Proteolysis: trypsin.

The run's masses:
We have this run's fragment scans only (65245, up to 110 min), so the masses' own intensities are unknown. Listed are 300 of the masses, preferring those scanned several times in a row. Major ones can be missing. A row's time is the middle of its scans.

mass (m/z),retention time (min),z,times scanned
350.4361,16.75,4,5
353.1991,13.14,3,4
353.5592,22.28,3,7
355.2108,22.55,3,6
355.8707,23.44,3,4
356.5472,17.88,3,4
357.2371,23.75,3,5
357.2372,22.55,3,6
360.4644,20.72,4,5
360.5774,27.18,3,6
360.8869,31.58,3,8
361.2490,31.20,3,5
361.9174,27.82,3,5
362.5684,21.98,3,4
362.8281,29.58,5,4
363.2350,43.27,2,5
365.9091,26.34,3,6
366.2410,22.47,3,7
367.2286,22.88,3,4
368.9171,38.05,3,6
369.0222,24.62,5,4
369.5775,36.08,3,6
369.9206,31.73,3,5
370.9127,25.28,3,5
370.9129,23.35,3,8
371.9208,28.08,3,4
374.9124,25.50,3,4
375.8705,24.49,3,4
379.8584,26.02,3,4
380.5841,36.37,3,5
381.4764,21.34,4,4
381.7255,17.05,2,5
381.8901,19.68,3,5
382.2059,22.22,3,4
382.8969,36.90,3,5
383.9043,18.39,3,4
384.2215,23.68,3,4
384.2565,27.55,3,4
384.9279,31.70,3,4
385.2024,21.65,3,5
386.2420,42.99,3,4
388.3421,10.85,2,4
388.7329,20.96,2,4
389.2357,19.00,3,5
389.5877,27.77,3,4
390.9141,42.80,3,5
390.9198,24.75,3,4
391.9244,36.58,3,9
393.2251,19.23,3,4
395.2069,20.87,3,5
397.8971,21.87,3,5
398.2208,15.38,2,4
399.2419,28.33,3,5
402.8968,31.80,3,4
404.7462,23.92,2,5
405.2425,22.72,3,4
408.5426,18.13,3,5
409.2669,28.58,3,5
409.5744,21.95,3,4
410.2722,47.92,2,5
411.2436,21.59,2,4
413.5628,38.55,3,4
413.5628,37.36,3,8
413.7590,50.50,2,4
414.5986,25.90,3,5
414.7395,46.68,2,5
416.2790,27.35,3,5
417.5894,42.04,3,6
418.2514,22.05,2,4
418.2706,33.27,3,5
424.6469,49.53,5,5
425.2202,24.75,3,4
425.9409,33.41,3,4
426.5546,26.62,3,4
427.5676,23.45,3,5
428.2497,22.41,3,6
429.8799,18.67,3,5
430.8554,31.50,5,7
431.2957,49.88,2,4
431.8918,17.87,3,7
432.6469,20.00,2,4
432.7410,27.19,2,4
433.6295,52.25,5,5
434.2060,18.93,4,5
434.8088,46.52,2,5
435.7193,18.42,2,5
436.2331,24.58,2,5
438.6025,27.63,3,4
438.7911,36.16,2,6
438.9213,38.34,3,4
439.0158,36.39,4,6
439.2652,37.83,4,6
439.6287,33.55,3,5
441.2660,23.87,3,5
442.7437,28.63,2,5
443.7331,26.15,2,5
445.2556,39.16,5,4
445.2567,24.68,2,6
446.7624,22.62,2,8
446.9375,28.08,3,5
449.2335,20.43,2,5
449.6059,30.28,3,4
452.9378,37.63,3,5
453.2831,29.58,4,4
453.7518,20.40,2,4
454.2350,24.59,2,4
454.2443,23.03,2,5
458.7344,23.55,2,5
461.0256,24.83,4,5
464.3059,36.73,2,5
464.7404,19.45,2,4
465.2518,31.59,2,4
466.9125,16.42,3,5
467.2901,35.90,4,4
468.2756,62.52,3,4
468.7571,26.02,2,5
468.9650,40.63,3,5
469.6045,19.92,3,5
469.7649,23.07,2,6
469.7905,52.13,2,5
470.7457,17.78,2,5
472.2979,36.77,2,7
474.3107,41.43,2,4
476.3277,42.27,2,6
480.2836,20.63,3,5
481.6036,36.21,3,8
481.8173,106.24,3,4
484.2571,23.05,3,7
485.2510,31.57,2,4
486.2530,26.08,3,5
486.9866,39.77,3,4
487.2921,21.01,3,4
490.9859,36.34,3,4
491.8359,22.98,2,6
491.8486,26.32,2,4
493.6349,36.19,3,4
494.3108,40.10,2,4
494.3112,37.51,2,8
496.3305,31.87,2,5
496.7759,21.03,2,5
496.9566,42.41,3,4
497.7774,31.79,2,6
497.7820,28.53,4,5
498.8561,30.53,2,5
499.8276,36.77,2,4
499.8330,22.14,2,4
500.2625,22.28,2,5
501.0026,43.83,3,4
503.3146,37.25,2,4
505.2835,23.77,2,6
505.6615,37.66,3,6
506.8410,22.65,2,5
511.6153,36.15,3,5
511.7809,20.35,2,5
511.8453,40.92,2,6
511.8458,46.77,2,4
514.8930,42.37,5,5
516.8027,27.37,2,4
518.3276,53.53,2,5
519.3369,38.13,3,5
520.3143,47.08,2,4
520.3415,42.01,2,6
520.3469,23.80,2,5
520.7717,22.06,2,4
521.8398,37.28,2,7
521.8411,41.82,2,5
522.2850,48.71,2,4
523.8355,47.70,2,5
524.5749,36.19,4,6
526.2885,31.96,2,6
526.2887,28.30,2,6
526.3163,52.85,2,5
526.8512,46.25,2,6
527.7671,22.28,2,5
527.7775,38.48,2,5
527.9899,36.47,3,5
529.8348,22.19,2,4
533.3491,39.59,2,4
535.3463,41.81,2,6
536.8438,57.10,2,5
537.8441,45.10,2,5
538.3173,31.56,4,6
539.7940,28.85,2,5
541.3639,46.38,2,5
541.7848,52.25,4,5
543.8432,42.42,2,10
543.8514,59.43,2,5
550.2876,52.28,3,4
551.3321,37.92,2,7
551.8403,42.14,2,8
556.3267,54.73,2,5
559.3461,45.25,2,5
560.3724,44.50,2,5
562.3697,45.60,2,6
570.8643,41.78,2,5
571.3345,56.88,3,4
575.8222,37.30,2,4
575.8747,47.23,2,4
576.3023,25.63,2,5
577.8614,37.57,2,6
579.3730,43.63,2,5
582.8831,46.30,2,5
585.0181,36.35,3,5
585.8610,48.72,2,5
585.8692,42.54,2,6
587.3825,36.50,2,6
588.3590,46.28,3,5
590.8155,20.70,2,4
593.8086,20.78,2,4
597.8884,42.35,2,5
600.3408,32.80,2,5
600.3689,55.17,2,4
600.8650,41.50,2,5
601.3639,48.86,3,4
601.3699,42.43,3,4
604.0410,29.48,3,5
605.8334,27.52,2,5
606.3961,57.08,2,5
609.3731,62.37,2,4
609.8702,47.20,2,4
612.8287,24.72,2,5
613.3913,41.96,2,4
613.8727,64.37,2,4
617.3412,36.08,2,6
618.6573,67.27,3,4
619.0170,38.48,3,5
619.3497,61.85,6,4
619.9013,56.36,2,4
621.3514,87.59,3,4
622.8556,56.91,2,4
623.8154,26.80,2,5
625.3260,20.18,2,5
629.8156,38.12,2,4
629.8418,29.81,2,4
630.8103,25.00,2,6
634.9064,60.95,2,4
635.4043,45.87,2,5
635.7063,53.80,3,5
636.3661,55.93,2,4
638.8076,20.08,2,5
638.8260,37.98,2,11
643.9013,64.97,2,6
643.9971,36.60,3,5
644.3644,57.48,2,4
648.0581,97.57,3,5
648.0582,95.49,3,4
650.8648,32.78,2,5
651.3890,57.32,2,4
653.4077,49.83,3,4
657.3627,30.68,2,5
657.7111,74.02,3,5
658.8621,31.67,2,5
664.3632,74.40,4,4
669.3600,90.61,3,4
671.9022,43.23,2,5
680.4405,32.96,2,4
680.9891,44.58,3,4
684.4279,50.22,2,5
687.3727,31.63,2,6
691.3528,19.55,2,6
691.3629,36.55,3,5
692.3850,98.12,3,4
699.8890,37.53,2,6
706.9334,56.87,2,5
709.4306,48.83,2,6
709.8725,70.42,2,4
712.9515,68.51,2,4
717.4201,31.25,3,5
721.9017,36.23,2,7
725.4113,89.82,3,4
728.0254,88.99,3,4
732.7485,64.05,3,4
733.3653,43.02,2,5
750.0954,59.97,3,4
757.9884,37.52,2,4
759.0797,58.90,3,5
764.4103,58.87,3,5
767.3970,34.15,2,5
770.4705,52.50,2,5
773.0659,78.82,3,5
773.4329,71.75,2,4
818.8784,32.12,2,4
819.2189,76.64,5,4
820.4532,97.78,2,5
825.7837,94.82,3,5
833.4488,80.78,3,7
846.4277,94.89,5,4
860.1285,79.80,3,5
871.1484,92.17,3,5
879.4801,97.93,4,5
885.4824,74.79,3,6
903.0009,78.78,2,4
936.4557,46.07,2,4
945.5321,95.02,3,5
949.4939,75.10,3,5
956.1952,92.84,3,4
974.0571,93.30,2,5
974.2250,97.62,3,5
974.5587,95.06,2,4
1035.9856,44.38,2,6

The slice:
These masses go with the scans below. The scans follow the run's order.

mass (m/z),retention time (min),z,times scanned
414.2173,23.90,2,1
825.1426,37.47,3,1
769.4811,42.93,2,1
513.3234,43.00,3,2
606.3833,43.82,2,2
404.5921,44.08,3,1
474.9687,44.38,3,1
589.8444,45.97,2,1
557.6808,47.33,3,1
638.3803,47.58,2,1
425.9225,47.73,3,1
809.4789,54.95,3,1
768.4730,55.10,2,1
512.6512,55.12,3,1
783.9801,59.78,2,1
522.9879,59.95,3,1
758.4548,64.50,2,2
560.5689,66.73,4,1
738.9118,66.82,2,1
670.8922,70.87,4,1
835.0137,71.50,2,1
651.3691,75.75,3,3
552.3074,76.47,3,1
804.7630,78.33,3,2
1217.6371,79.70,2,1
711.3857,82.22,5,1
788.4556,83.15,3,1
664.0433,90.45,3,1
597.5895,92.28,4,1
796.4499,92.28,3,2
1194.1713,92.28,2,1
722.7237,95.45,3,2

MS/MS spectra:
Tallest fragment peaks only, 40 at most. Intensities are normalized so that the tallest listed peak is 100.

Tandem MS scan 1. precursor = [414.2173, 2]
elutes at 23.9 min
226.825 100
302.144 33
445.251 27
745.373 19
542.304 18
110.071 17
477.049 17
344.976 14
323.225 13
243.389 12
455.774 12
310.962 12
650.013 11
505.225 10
Fragment ions: nothing assigned
Likeliest peptide: unassigned

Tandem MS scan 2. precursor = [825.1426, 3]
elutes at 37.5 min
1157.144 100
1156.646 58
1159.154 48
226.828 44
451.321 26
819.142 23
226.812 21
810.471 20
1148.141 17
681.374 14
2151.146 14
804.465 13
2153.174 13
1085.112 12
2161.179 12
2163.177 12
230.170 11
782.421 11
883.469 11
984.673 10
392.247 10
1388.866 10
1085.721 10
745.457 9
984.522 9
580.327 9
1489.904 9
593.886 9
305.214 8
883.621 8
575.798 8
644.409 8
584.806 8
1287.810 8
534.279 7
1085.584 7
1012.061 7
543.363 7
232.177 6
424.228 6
Fragment ions:
- 451.321: y1
- 984.673: y3
- 883.469: b4
- 580.327: b6++
- 1012.061: b11++
- 819.142: parent-H2O+++
- 305.214: intact tag
Likeliest peptide: [+304.2071]-RYC[+57.0215]VLYNTDK[+304.2071]TK[+304.2071]
Match confidence: speculative, 35%

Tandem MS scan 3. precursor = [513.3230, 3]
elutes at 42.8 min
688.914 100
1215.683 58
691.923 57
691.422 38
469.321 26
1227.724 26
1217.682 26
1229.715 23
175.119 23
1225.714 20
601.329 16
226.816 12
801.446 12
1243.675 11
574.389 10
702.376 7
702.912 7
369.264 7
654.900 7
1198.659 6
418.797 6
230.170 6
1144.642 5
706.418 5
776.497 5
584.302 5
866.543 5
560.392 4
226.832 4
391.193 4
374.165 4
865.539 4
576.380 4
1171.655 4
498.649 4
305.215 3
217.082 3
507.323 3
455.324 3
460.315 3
Fragment ions:
- 175.119: y1
- 391.193: y3
- 601.329: y5
- 702.376: y6
- 801.446: y7
- 369.264: b1++
- 418.797: b2++
- 469.321: b3++
- 574.389: b5++
- 374.165: y3-NH3
- 584.302: y5-NH3
- 460.315: b3-H2O++
- 507.323: parent-H2O+++
- 305.215: intact tag
Likeliest peptide: [+304.2071]-K[+304.2071]VTPISER
Match confidence: firm, 99%

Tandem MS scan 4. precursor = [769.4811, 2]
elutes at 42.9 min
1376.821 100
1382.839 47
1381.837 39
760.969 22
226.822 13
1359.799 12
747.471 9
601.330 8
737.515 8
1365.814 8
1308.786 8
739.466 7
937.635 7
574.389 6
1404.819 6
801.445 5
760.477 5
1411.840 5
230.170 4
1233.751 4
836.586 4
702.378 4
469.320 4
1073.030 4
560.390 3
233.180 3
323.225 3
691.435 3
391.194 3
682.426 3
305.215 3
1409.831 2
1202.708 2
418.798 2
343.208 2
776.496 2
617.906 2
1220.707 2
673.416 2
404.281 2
The same neutral mass as scan 3, in a different charge state and at about the same time. Shared peaks include that scan's b5++, y3, y5, y6 and y7.
Fragment ions:
- 391.194: y3
- 601.330: y5
- 702.378: y6
- 801.445: y7
- 737.515: b1
- 836.586: b2
- 937.635: b3
- 574.389: b5++
- 617.906: b6++
- 682.426: b7++
- 673.416: b7-H2O++
- 760.477: parent-H2O++
- 760.969: parent-NH3++
- 305.215: intact tag
Likeliest peptide: [+304.2071]-K[+304.2071]VTPISER
Match confidence: firm, 99%

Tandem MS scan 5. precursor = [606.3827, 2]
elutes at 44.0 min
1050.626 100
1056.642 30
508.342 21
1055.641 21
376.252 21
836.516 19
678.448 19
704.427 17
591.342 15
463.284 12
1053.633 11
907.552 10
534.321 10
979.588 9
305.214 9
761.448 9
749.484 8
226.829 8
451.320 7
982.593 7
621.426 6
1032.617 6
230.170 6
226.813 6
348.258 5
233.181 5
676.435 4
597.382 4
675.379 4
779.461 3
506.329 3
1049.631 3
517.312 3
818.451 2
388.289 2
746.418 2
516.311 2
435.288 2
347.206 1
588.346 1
Fragment ions:
- 451.320: y1
- 508.342: y2
- 621.426: y3
- 678.448: y4
- 749.484: y5
- 836.516: y6
- 376.252: b1
- 463.284: b2
- 534.321: b3
- 591.342: b4
- 704.427: b5
- 761.448: b6
- 516.311: b3-H2O
- 348.258: a1
- 435.288: a2
- 506.329: a3
- 676.435: a5
- 597.382: parent-H2O++
- 305.214: intact tag
Likeliest peptide: [+304.2071]-ASAGLGK[+304.2071]
Match confidence: firm, 99%

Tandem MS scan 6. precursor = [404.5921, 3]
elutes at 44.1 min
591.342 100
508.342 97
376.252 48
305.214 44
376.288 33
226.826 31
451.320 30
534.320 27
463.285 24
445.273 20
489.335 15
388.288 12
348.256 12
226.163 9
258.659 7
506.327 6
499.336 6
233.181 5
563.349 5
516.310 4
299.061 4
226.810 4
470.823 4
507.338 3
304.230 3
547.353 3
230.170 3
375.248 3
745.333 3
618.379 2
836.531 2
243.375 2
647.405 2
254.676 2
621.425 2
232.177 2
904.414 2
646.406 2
The same neutral mass as scan 5, in a different charge state and at about the same time. Shared peaks include scan 5's b1, b2, b3, b4, y1, y2 and y3.
Fragment ions:
- 451.320: y1
- 226.163: y1++
- 508.342: y2
- 254.676: y2++
- 621.425: y3
- 375.248: y5++
- 376.252: b1
- 463.285: b2
- 534.320: b3
- 591.342: b4
- 445.273: b2-H2O
- 516.310: b3-H2O
- 348.256: a1
- 506.327: a3
- 563.349: a4
- 305.214: intact tag
Likeliest peptide: [+304.2071]-ASAGLGK[+304.2071]
Match confidence: firm, 99%

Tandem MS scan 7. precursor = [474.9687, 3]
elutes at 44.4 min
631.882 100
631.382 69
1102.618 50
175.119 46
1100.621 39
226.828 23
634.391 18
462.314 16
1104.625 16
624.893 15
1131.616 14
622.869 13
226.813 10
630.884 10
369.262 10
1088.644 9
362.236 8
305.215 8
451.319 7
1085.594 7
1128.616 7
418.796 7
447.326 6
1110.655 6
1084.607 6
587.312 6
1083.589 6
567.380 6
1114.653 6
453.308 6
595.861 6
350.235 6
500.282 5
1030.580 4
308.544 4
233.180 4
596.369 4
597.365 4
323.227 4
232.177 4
Fragment ions:
- 175.119: y1
- 500.282: y4
- 587.312: y5
- 369.262: b1++
- 418.796: b2++
- 462.314: b3++
- 567.380: b5++
- 624.893: b6++
- 453.308: b3-H2O++
- 305.215: intact tag
Likeliest peptide: [+304.2071]-K[+304.2071]VSPLDR
Match confidence: firm, 99%

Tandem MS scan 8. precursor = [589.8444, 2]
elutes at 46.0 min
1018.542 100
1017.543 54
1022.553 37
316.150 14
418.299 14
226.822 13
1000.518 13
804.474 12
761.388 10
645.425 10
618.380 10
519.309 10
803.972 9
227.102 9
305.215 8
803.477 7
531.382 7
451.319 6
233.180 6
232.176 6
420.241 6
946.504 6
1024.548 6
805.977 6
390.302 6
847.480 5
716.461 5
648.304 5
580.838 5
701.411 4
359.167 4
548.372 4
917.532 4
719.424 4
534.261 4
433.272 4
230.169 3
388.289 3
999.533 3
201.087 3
Fragment ions:
- 534.261: y5
- 648.304: y6
- 761.388: y7
- 418.299: b1
- 531.382: b2
- 645.425: b3
- 716.461: b4
- 917.532: b6
- 359.167: y3-NH3
- 390.302: a1
- 580.838: parent-H2O++
- 305.215: intact tag
Likeliest peptide: [+304.2071]-LLNASNSR
Match confidence: firm, 99%

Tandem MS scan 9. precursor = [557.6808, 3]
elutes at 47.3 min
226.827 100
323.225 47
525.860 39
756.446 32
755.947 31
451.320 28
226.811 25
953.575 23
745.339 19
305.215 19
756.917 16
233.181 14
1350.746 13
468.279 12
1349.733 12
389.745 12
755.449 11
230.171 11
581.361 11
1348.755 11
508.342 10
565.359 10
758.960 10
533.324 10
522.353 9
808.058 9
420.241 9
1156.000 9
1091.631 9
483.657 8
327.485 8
Fragment ions: nothing assigned
Likeliest peptide: no confident match

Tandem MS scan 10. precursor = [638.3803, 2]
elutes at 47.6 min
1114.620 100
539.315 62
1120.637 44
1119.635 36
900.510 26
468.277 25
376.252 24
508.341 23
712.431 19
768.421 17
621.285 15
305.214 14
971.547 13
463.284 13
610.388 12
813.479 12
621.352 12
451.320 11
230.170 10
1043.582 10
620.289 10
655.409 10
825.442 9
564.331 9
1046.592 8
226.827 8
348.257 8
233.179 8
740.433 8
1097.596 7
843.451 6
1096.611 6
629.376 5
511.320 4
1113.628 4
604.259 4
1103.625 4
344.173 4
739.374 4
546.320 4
Fragment ions:
- 451.320: y1
- 508.341: y2
- 655.409: y3
- 712.431: y4
- 813.479: y5
- 900.510: y6
- 376.252: b1
- 463.284: b2
- 564.331: b3
- 621.352: b4
- 768.421: b5
- 825.442: b6
- 546.320: b3-H2O
- 348.257: a1
- 629.376: parent-H2O++
- 305.214: intact tag
Likeliest peptide: [+304.2071]-ASTGFGK[+304.2071]
Match confidence: firm, 99%

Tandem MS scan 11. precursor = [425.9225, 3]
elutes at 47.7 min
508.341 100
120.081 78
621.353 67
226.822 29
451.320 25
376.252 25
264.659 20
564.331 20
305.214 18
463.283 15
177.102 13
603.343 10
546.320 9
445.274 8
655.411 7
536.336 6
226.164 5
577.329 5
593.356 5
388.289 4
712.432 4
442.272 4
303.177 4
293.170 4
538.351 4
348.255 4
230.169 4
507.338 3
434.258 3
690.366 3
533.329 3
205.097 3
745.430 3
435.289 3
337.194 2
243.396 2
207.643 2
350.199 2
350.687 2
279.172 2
The same neutral mass as scan 10, in a different charge state and at about the same time. Recurring here: that scan's b1, b2, b3, b4, y1, y2, y3 and y4.
Fragment ions:
- 451.320: y1
- 226.164: y1++
- 508.341: y2
- 655.411: y3
- 712.432: y4
- 376.252: b1
- 463.283: b2
- 564.331: b3
- 621.353: b4
- 445.274: b2-H2O
- 546.320: b3-H2O
- 603.343: b4-H2O
- 348.255: a1
- 435.289: a2
- 536.336: a3
- 593.356: a4
- 177.102: int GF-CO
- 205.097: int GF
- 120.081: Imm-F
- 305.214: intact tag
Likeliest peptide: [+304.2071]-ASTGFGK[+304.2071]
Match confidence: firm, 99%

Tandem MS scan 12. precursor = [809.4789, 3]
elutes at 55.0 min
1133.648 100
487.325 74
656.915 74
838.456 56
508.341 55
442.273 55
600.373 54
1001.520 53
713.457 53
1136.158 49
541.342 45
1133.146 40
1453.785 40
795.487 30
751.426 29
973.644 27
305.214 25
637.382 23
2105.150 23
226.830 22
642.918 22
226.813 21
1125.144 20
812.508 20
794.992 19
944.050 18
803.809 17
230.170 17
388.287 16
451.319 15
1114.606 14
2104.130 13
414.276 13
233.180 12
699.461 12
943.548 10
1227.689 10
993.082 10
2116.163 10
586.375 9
Fragment ions:
- 451.319: y1
- 508.341: y2
- 637.382: y3
- 751.426: y4
- 838.456: y5
- 1001.520: y6
- 1114.606: y7
- 1227.689: y8
- 1453.785: y10
- 943.548: y11++
- 993.082: y12++
- 442.273: b1
- 541.342: b2
- 973.644: b3
- 487.325: b3++
- 600.373: b5++
- 656.915: b6++
- 713.457: b7++
- 794.992: b8++
- 414.276: a1
- 803.809: parent-NH3+++
- 305.214: intact tag
- 795.487: b8++ iso1
- 944.050: y11++ iso1
Likeliest peptide: [+304.2071]-HVK[+304.2071]PELIYSNEGK[+304.2071]
Match confidence: firm, 99%

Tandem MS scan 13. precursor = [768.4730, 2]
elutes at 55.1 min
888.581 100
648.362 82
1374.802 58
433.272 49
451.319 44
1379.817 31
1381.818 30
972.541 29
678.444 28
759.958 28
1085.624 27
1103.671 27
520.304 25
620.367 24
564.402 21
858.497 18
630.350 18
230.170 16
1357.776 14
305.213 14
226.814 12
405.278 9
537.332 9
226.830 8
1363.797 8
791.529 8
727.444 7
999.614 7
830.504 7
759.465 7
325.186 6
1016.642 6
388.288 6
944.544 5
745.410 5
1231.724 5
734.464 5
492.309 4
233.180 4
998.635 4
Fragment ions:
- 451.319: y1
- 564.402: y2
- 678.444: y3
- 791.529: y4
- 888.581: y5
- 1016.642: y6
- 1103.671: y7
- 433.272: b1
- 520.304: b2
- 648.362: b3
- 745.410: b4
- 858.497: b5
- 972.541: b6
- 1085.624: b7
- 999.614: y6-NH3
- 630.350: b3-H2O
- 405.278: a1
- 492.309: a2
- 620.367: a3
- 830.504: a5
- 944.544: a6
- 759.465: parent-H2O++
- 759.958: parent-NH3++
- 325.186: int PLN
- 305.213: intact tag
Likeliest peptide: [+304.2071]-QSQPLNLK[+304.2071]
Match confidence: firm, 99%

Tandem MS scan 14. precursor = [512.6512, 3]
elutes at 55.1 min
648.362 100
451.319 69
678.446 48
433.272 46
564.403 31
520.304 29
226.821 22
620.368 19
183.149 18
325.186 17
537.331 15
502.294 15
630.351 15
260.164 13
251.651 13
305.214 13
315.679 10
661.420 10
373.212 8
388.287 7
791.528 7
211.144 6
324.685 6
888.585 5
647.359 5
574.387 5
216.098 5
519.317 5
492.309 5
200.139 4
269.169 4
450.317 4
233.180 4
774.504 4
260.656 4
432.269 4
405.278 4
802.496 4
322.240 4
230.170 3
The same neutral mass as scan 13, in a different charge state and at about the same time. Recurring here: that scan's b1, b2, b3, y1, y2, y3, y4 and y5.
Fragment ions:
- 451.319: y1
- 564.403: y2
- 678.446: y3
- 791.528: y4
- 888.585: y5
- 433.272: b1
- 520.304: b2
- 648.362: b3
- 661.420: y3-NH3
- 774.504: y4-NH3
- 502.294: b2-H2O
- 630.351: b3-H2O
- 405.278: a1
- 492.309: a2
- 620.368: a3
- 183.149: int PL-CO
- 211.144: int PL
- 216.098: int SQ
- 325.186: int PLN
- 305.214: intact tag
Likeliest peptide: [+304.2071]-QSQPLNLK[+304.2071]
Match confidence: firm, 99%

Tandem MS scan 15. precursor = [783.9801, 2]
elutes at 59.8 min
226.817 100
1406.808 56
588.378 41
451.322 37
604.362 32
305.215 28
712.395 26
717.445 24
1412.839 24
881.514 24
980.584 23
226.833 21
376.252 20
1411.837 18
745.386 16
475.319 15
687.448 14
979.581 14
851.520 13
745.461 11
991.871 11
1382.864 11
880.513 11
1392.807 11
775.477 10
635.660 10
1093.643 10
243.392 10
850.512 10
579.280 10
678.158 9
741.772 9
Fragment ions:
- 451.322: y1
- 588.378: y2
- 687.448: y3
- 850.512: y4
- 376.252: b1
- 475.319: b2
- 604.362: b3
- 717.445: b4
- 880.513: b5
- 979.581: b6
- 775.477: parent-NH3++
- 305.215: intact tag
Likeliest peptide: [+304.2071]-AVELYVHK[+304.2071]
Match confidence: firm, 99%

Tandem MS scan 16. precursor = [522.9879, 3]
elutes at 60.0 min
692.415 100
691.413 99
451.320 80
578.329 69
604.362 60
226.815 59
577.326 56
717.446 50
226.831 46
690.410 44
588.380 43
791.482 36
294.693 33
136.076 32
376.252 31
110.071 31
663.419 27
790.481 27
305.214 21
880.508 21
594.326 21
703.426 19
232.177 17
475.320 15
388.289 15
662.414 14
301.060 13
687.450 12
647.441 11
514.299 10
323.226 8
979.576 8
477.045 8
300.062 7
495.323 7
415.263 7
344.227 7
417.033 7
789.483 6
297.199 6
The same neutral mass as scan 15, in a different charge state and at about the same time. Recurring here: scan 15's b2, b3, b4, b5, b6, y1, y2 and y3.
Fragment ions:
- 451.320: y1
- 588.380: y2
- 294.693: y2++
- 687.450: y3
- 344.227: y3++
- 376.252: b1
- 475.320: b2
- 604.362: b3
- 717.446: b4
- 880.508: b5
- 979.576: b6
- 110.071: Imm-H
- 136.076: Imm-Y
- 305.214: intact tag
Likeliest peptide: [+304.2071]-AVELYVHK[+304.2071]
Match confidence: firm, 99%

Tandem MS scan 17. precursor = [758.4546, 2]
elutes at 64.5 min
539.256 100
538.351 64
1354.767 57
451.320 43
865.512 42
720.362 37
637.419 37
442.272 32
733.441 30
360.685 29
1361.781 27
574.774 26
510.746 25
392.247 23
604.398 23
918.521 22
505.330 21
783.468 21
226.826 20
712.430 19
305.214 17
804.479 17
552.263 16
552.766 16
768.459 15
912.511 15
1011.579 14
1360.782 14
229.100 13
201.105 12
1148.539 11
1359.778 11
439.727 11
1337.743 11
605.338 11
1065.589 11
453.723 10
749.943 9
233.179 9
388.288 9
Fragment ions:
- 451.320: y1
- 712.430: y3
- 783.468: y4
- 912.511: y5
- 1011.579: y6
- 392.247: b1
- 505.330: b2
- 604.398: b3
- 733.441: b4
- 804.479: b5
- 918.521: b6
- 1065.589: b7
- 749.943: parent-NH3++
- 305.214: intact tag
Likeliest peptide: [+304.2071]-SIVEANFK[+304.2071]
Match confidence: firm, 99%
Likely co-fragmented peptide: [+304.2071]-HYDWNGAMQPMVSK[+304.2071] [z=3] - y2 538.351, b2 605.338, y3 637.419, b3 720.362, y4 768.459, y5 865.512, b7 1148.539

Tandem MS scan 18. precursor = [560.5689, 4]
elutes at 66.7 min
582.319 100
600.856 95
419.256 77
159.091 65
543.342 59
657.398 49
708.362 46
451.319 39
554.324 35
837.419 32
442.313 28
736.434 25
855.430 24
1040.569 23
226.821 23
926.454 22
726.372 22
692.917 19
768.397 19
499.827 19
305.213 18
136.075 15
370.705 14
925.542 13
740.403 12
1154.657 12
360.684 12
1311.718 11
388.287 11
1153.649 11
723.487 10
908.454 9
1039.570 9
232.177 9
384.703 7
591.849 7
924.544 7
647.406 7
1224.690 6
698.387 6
Fragment ions:
- 451.319: y1
- 442.313: y2++
- 499.827: y3++
- 543.342: y4++
- 600.856: y5++
- 657.398: y6++
- 692.917: y7++
- 736.434: y8++
- 419.256: b1
- 582.319: b2
- 768.397: b3
- 855.430: b4
- 591.849: y5-H2O++
- 837.419: b4-H2O
- 908.454: b5-H2O
- 554.324: a2
- 740.403: a3
- 136.075: Imm-Y
- 159.091: Imm-W
- 305.213: intact tag
Likeliest peptide: [+304.2071]-NYWSALDSDK[+304.2071]K[+304.2071]
Match confidence: firm, 99%

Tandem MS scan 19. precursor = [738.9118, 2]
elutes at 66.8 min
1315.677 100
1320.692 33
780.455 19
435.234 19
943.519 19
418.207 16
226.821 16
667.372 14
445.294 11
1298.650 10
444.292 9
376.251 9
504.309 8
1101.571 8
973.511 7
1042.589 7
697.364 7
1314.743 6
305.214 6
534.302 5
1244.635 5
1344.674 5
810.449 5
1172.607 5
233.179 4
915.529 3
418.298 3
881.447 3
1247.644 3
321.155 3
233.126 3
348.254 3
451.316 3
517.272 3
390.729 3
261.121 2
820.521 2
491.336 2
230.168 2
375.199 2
Fragment ions:
- 435.234: y3
- 534.302: y4
- 697.364: y5
- 810.449: y6
- 973.511: y7
- 1101.571: y8
- 376.251: b1
- 504.309: b2
- 667.372: b3
- 780.455: b4
- 943.519: b5
- 1042.589: b6
- 321.155: y2-NH3
- 418.207: y3-NH3
- 517.272: y4-NH3
- 348.254: a1
- 915.529: a5
- 305.214: intact tag
Likeliest peptide: [+304.2071]-AQYLYVPYR
Match confidence: firm, 99%

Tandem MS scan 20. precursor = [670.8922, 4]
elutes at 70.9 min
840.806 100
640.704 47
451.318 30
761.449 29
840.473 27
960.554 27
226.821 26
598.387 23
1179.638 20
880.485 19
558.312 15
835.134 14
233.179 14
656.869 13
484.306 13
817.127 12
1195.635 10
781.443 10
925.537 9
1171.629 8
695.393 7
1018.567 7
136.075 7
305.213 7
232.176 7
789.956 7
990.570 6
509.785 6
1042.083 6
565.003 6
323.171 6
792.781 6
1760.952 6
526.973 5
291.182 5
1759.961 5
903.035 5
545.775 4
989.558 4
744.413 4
Fragment ions:
- 451.318: y1
- 598.387: y2
- 761.449: y3
- 989.558: y5
- 484.306: b3++
- 789.956: b8++
- 526.973: b8+++
- 903.035: b10++
- 960.554: b11++
- 640.704: b11+++
- 1042.083: b12++
- 291.182: y2-NH3++
- 781.443: b8-NH3++
- 136.075: Imm-Y
- 305.213: intact tag
Likeliest peptide: [+304.2071]-TK[+304.2071]EPTRQELLDYFK[+304.2071]
Match confidence: firm, 99%

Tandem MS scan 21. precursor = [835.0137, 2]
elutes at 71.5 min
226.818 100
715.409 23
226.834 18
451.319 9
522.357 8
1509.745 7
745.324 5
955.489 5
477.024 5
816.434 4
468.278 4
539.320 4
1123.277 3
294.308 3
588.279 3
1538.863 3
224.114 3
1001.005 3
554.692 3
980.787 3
Fragment ions: nothing assigned
Likeliest peptide: none found

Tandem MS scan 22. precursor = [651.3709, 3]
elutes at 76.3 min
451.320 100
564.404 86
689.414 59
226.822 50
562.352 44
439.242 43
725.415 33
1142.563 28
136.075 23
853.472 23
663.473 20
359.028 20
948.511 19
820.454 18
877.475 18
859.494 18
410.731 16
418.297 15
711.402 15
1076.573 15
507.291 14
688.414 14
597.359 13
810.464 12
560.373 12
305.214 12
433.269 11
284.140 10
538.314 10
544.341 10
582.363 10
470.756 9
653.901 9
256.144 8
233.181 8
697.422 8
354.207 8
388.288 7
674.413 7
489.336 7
Fragment ions:
- 451.320: y1
- 564.404: y2
- 663.473: y3
- 418.297: b1
- 562.352: b3
- 725.415: b4
- 853.472: b5
- 1142.563: b8
- 544.341: b3-H2O
- 697.422: a4
- 136.075: Imm-Y
- 305.214: intact tag
Likeliest peptide: [+304.2071]-LGSYQSSDFVLK[+304.2071]
Match confidence: firm, 99%

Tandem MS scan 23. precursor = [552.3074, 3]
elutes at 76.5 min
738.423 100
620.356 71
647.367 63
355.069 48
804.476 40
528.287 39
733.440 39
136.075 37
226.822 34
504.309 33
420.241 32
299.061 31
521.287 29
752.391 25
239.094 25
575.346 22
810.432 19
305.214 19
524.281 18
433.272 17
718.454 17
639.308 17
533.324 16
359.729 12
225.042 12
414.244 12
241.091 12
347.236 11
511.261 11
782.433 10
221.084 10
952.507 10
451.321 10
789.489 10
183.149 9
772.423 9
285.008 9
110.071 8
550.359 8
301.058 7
Fragment ions:
- 524.281: y4
- 639.308: y5
- 752.391: y6
- 952.507: y8
- 433.272: b1
- 504.309: b2
- 575.346: b3
- 772.423: b5-H2O
- 136.075: Imm-Y
- 305.214: intact tag
Likeliest peptide: [+304.2071]-QAAQSILDYVSR
Match confidence: firm, 99%
Likely co-fragmented peptide: [+304.2071]-TDVLALPLPQQR [z=3] - b2 521.287, y4 528.287, b3 620.356, b4 733.440, y6 738.423, b5 804.476

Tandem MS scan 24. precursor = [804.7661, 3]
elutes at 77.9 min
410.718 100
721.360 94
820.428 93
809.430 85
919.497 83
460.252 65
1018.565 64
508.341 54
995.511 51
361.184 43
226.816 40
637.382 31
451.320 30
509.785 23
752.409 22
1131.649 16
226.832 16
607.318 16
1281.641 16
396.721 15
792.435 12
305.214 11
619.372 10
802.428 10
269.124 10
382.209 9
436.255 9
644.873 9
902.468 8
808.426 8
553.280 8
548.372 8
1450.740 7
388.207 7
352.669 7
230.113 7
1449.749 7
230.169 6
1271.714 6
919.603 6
Fragment ions:
- 451.320: y1
- 508.341: y2
- 637.382: y3
- 752.409: y4
- 809.430: y5
- 995.511: y6
- 1281.641: y9
- 436.255: b1
- 607.318: b3
- 721.360: b4
- 820.428: b5
- 919.497: b6
- 1018.565: b7
- 1131.649: b8
- 619.372: y3-H2O
- 553.280: y7-H2O++
- 902.468: b6-NH3
- 1271.714: b10-H2O
- 792.435: a5
- 230.113: int TQ
- 305.214: intact tag
Likeliest peptide: [+304.2071]-MGNNVVVLGTQWGDEGK[+304.2071]
Match confidence: firm, 99%

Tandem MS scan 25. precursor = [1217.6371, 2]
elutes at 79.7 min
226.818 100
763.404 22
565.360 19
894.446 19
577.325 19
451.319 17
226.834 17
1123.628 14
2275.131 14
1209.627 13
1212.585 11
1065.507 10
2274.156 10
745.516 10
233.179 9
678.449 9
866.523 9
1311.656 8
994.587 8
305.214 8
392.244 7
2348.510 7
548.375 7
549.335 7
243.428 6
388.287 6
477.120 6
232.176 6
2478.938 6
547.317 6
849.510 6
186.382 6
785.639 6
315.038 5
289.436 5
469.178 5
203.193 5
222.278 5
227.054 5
Fragment ions:
- 451.319: y1
- 565.360: y2
- 678.449: y3
- 866.523: y5
- 994.587: y6
- 1123.628: y7
- 392.244: b1
- 577.325: b4
- 763.404: b5
- 894.446: b6
- 1065.507: b8
- 1212.585: b9
- 1311.656: b10
- 849.510: y5-NH3
- 549.335: a4
- 305.214: intact tag
Likeliest peptide: [+304.2071]-SGGAWMGNFVEQSTLNK[+304.2071]
Match confidence: firm, 99%

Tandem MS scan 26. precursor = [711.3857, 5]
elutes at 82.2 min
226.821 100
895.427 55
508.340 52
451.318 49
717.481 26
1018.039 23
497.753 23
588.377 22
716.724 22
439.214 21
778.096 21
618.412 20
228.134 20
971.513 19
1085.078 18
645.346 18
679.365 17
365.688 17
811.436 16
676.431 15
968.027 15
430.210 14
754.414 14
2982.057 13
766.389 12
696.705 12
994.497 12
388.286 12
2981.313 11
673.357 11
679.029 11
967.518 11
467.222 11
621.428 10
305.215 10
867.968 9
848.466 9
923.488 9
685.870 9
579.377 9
Fragment ions:
- 451.318: y1
- 588.377: y2
- 685.870: y9++
- 867.968: y12++
- 967.518: y14++
- 645.346: y14+++
- 1018.039: y15++
- 679.029: y15+++
- 716.724: y16+++
- 778.096: y18+++
- 766.389: b5
- 895.427: b6
- 994.497: b7
- 923.488: y13-NH3++
- 305.215: intact tag
- 679.365: y15+++ iso1
- 968.027: y14++ iso1
Likeliest peptide: [+304.2071]-DTGSTEVQVALLTAQINHLQGHFAEHK[+304.2071]
Match confidence: firm, 99%

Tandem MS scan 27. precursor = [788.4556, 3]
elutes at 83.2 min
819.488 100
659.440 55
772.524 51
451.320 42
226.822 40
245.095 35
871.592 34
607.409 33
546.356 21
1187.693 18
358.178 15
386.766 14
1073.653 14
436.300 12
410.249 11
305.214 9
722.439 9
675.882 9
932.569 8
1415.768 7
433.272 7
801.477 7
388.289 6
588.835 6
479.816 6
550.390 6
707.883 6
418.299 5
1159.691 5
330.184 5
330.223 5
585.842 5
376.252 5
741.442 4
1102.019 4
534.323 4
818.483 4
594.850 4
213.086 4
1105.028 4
Fragment ions:
- 451.320: y1
- 550.390: y2
- 607.409: y3
- 722.439: y4
- 819.488: y5
- 410.249: y5++
- 932.569: y6
- 588.835: y8++
- 433.272: b2
- 546.356: b3
- 659.440: b4
- 772.524: b5
- 871.592: b6
- 1073.653: b8
- 1187.693: b9
- 801.477: y5-H2O
- 213.086: int PD
- 245.095: int PM[+15.9949]
- 358.178: int PM[+15.9949]I
- 305.214: intact tag
Likeliest peptide: [+304.2071]-GALLLVSDNPM[+15.9949]IPDGVK[+304.2071]
Match confidence: firm, 99%

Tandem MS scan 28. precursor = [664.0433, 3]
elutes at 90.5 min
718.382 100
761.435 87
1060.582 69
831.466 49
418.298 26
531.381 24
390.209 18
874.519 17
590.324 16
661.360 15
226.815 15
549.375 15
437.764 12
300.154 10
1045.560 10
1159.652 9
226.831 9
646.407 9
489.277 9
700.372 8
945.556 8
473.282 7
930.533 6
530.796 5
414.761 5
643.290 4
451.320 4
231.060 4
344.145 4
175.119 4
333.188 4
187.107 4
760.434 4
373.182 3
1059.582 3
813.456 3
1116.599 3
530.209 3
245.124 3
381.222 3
Fragment ions:
- 175.119: y1
- 333.188: y3
- 390.209: y4
- 489.277: y5
- 590.324: y6
- 661.360: y7
- 718.382: y8
- 831.466: y9
- 930.533: y10
- 1045.560: y11
- 1116.599: y12
- 418.298: b1
- 531.381: b2
- 646.407: b3
- 761.435: b4
- 874.519: b5
- 945.556: b6
- 1060.582: b7
- 1159.652: b8
- 245.124: y2-NH3
- 373.182: y4-NH3
- 700.372: y8-H2O
- 813.456: y9-H2O
- 231.060: int N[+0.9840]D
- 300.154: int DLA
- 344.145: int LN[+0.9840]D
Likeliest peptide: [+304.2071]-ILN[+0.9840]DLADVLGATVGASR
Match confidence: firm, 99%

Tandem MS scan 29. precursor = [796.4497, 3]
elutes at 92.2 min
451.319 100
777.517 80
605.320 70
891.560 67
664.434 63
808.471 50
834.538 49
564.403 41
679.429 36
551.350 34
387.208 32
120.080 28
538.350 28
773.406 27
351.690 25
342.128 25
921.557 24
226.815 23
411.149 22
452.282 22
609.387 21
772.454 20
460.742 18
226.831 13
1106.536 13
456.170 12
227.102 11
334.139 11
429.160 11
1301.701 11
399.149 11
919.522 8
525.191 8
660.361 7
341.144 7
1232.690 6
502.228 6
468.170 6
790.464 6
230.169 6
Fragment ions:
- 451.319: y1
- 564.403: y2
- 679.429: y3
- 808.471: y4
- 921.557: y5
- 452.282: b1
- 551.350: b2
- 664.434: b3
- 777.517: b4
- 834.538: b5
- 891.560: b6
- 1232.690: b9
- 790.464: y4-H2O
- 1301.701: b10-H2O
- 227.102: int PE
- 341.144: int GGPE
- 342.128: int PED
- 399.149: int GPED
- 429.160: int PEDS
- 120.080: Imm-F
Likeliest peptide: [+304.2071]-FVLLGGPEDSFIEDIK[+304.2071]
Match confidence: firm, 99%
Likely co-fragmented peptide: [+304.2071]-DANPAFADLMFEQNGLNLFYASK[+304.2071] [z=4] - y2 538.350, b3 605.320, y3 609.387, y4 772.454, b5 773.406, y5 919.522, b8 1106.536

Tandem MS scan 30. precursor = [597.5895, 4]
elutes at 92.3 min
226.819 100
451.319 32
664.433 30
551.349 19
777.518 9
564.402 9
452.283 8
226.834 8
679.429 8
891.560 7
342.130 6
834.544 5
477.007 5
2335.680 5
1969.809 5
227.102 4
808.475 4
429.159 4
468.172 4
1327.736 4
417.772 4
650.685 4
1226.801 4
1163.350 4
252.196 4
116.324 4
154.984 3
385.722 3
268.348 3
The same neutral mass as scan 29, in a different charge state and at about the same time. The peaks in common include that scan's b3, b4, b5, b6, y1, y2, y3 and y4.
Fragment ions:
- 451.319: y1
- 564.402: y2
- 679.429: y3
- 808.475: y4
- 452.283: b1
- 551.349: b2
- 664.433: b3
- 777.518: b4
- 834.544: b5
- 891.560: b6
- 227.102: int PE
- 342.130: int PED
- 429.159: int PEDS
Likeliest peptide: [+304.2071]-FVLLGGPEDSFIEDIK[+304.2071]
Match confidence: firm, 99%

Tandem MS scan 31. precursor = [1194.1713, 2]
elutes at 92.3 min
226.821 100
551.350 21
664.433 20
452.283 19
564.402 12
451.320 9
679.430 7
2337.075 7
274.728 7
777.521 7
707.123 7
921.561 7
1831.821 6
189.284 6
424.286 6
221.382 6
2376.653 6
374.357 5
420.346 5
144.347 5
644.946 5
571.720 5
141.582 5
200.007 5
The same neutral mass as scan 29, at another charge and at about the same time. The peaks in common include that scan's b1, b2, b3, b4, y1, y2, y3 and y5.
Fragment ions:
- 451.320: y1
- 564.402: y2
- 679.430: y3
- 921.561: y5
- 452.283: b1
- 551.350: b2
- 664.433: b3
- 777.521: b4
- 424.286: a1
Likeliest peptide: [+304.2071]-FVLLGGPEDSFIEDIK[+304.2071]
Match confidence: firm, 99%

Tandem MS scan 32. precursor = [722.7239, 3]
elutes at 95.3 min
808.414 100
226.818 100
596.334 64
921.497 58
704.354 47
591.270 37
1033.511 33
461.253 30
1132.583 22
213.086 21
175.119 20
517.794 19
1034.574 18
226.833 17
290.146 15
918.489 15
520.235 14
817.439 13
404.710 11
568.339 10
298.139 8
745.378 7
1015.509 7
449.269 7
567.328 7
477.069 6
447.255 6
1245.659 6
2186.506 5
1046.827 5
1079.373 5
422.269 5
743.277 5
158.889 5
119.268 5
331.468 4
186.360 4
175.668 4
Fragment ions:
- 175.119: y1
- 290.146: y2
- 520.235: y4
- 591.270: y5
- 704.354: y6
- 817.439: y7
- 918.489: y8
- 1033.511: y9
- 1132.583: y10
- 1245.659: y11
- 449.269: b2
- 596.334: b3
- 808.414: b5
- 921.497: b6
- 1034.574: b7
- 1015.509: y9-H2O
- 568.339: a3
- 213.086: int PD
Likeliest peptide: [+304.2071]-SGFPDLLVDTLLATEDR
Match confidence: firm, 99%

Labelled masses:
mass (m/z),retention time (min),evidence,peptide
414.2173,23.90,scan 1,not assigned
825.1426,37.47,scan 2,[+304.2071]-RYC[+57.0215]VLYNTDK[+304.2071]TK[+304.2071] (only a guess)
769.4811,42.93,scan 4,[+304.2071]-K[+304.2071]VTPISER
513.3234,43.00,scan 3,[+304.2071]-K[+304.2071]VTPISER
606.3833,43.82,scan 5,[+304.2071]-ASAGLGK[+304.2071]
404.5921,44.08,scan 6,[+304.2071]-ASAGLGK[+304.2071]
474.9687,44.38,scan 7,[+304.2071]-K[+304.2071]VSPLDR
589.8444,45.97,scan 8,[+304.2071]-LLNASNSR
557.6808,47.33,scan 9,not assigned
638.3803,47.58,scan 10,[+304.2071]-ASTGFGK[+304.2071]
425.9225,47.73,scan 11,[+304.2071]-ASTGFGK[+304.2071]
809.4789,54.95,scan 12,[+304.2071]-HVK[+304.2071]PELIYSNEGK[+304.2071]
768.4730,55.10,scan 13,[+304.2071]-QSQPLNLK[+304.2071]
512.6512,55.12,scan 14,[+304.2071]-QSQPLNLK[+304.2071]
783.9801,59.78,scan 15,[+304.2071]-AVELYVHK[+304.2071]
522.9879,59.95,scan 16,[+304.2071]-AVELYVHK[+304.2071]
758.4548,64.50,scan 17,[+304.2071]-SIVEANFK[+304.2071]
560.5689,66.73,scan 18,[+304.2071]-NYWSALDSDK[+304.2071]K[+304.2071]
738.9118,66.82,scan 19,[+304.2071]-AQYLYVPYR
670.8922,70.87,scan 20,[+304.2071]-TK[+304.2071]EPTRQELLDYFK[+304.2071]
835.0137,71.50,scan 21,not assigned
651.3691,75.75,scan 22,[+304.2071]-LGSYQSSDFVLK[+304.2071]
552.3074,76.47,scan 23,[+304.2071]-QAAQSILDYVSR
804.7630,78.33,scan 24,[+304.2071]-MGNNVVVLGTQWGDEGK[+304.2071]
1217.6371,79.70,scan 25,[+304.2071]-SGGAWMGNFVEQSTLNK[+304.2071]
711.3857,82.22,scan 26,[+304.2071]-DTGSTEVQVALLTAQINHLQGHFAEHK[+304.2071]
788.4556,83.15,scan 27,[+304.2071]-GALLLVSDNPM[+15.9949]IPDGVK[+304.2071]
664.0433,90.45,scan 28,[+304.2071]-ILN[+0.9840]DLADVLGATVGASR
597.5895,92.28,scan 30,[+304.2071]-FVLLGGPEDSFIEDIK[+304.2071]
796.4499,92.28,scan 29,[+304.2071]-FVLLGGPEDSFIEDIK[+304.2071]
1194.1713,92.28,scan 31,[+304.2071]-FVLLGGPEDSFIEDIK[+304.2071]
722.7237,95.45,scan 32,[+304.2071]-SGFPDLLVDTLLATEDR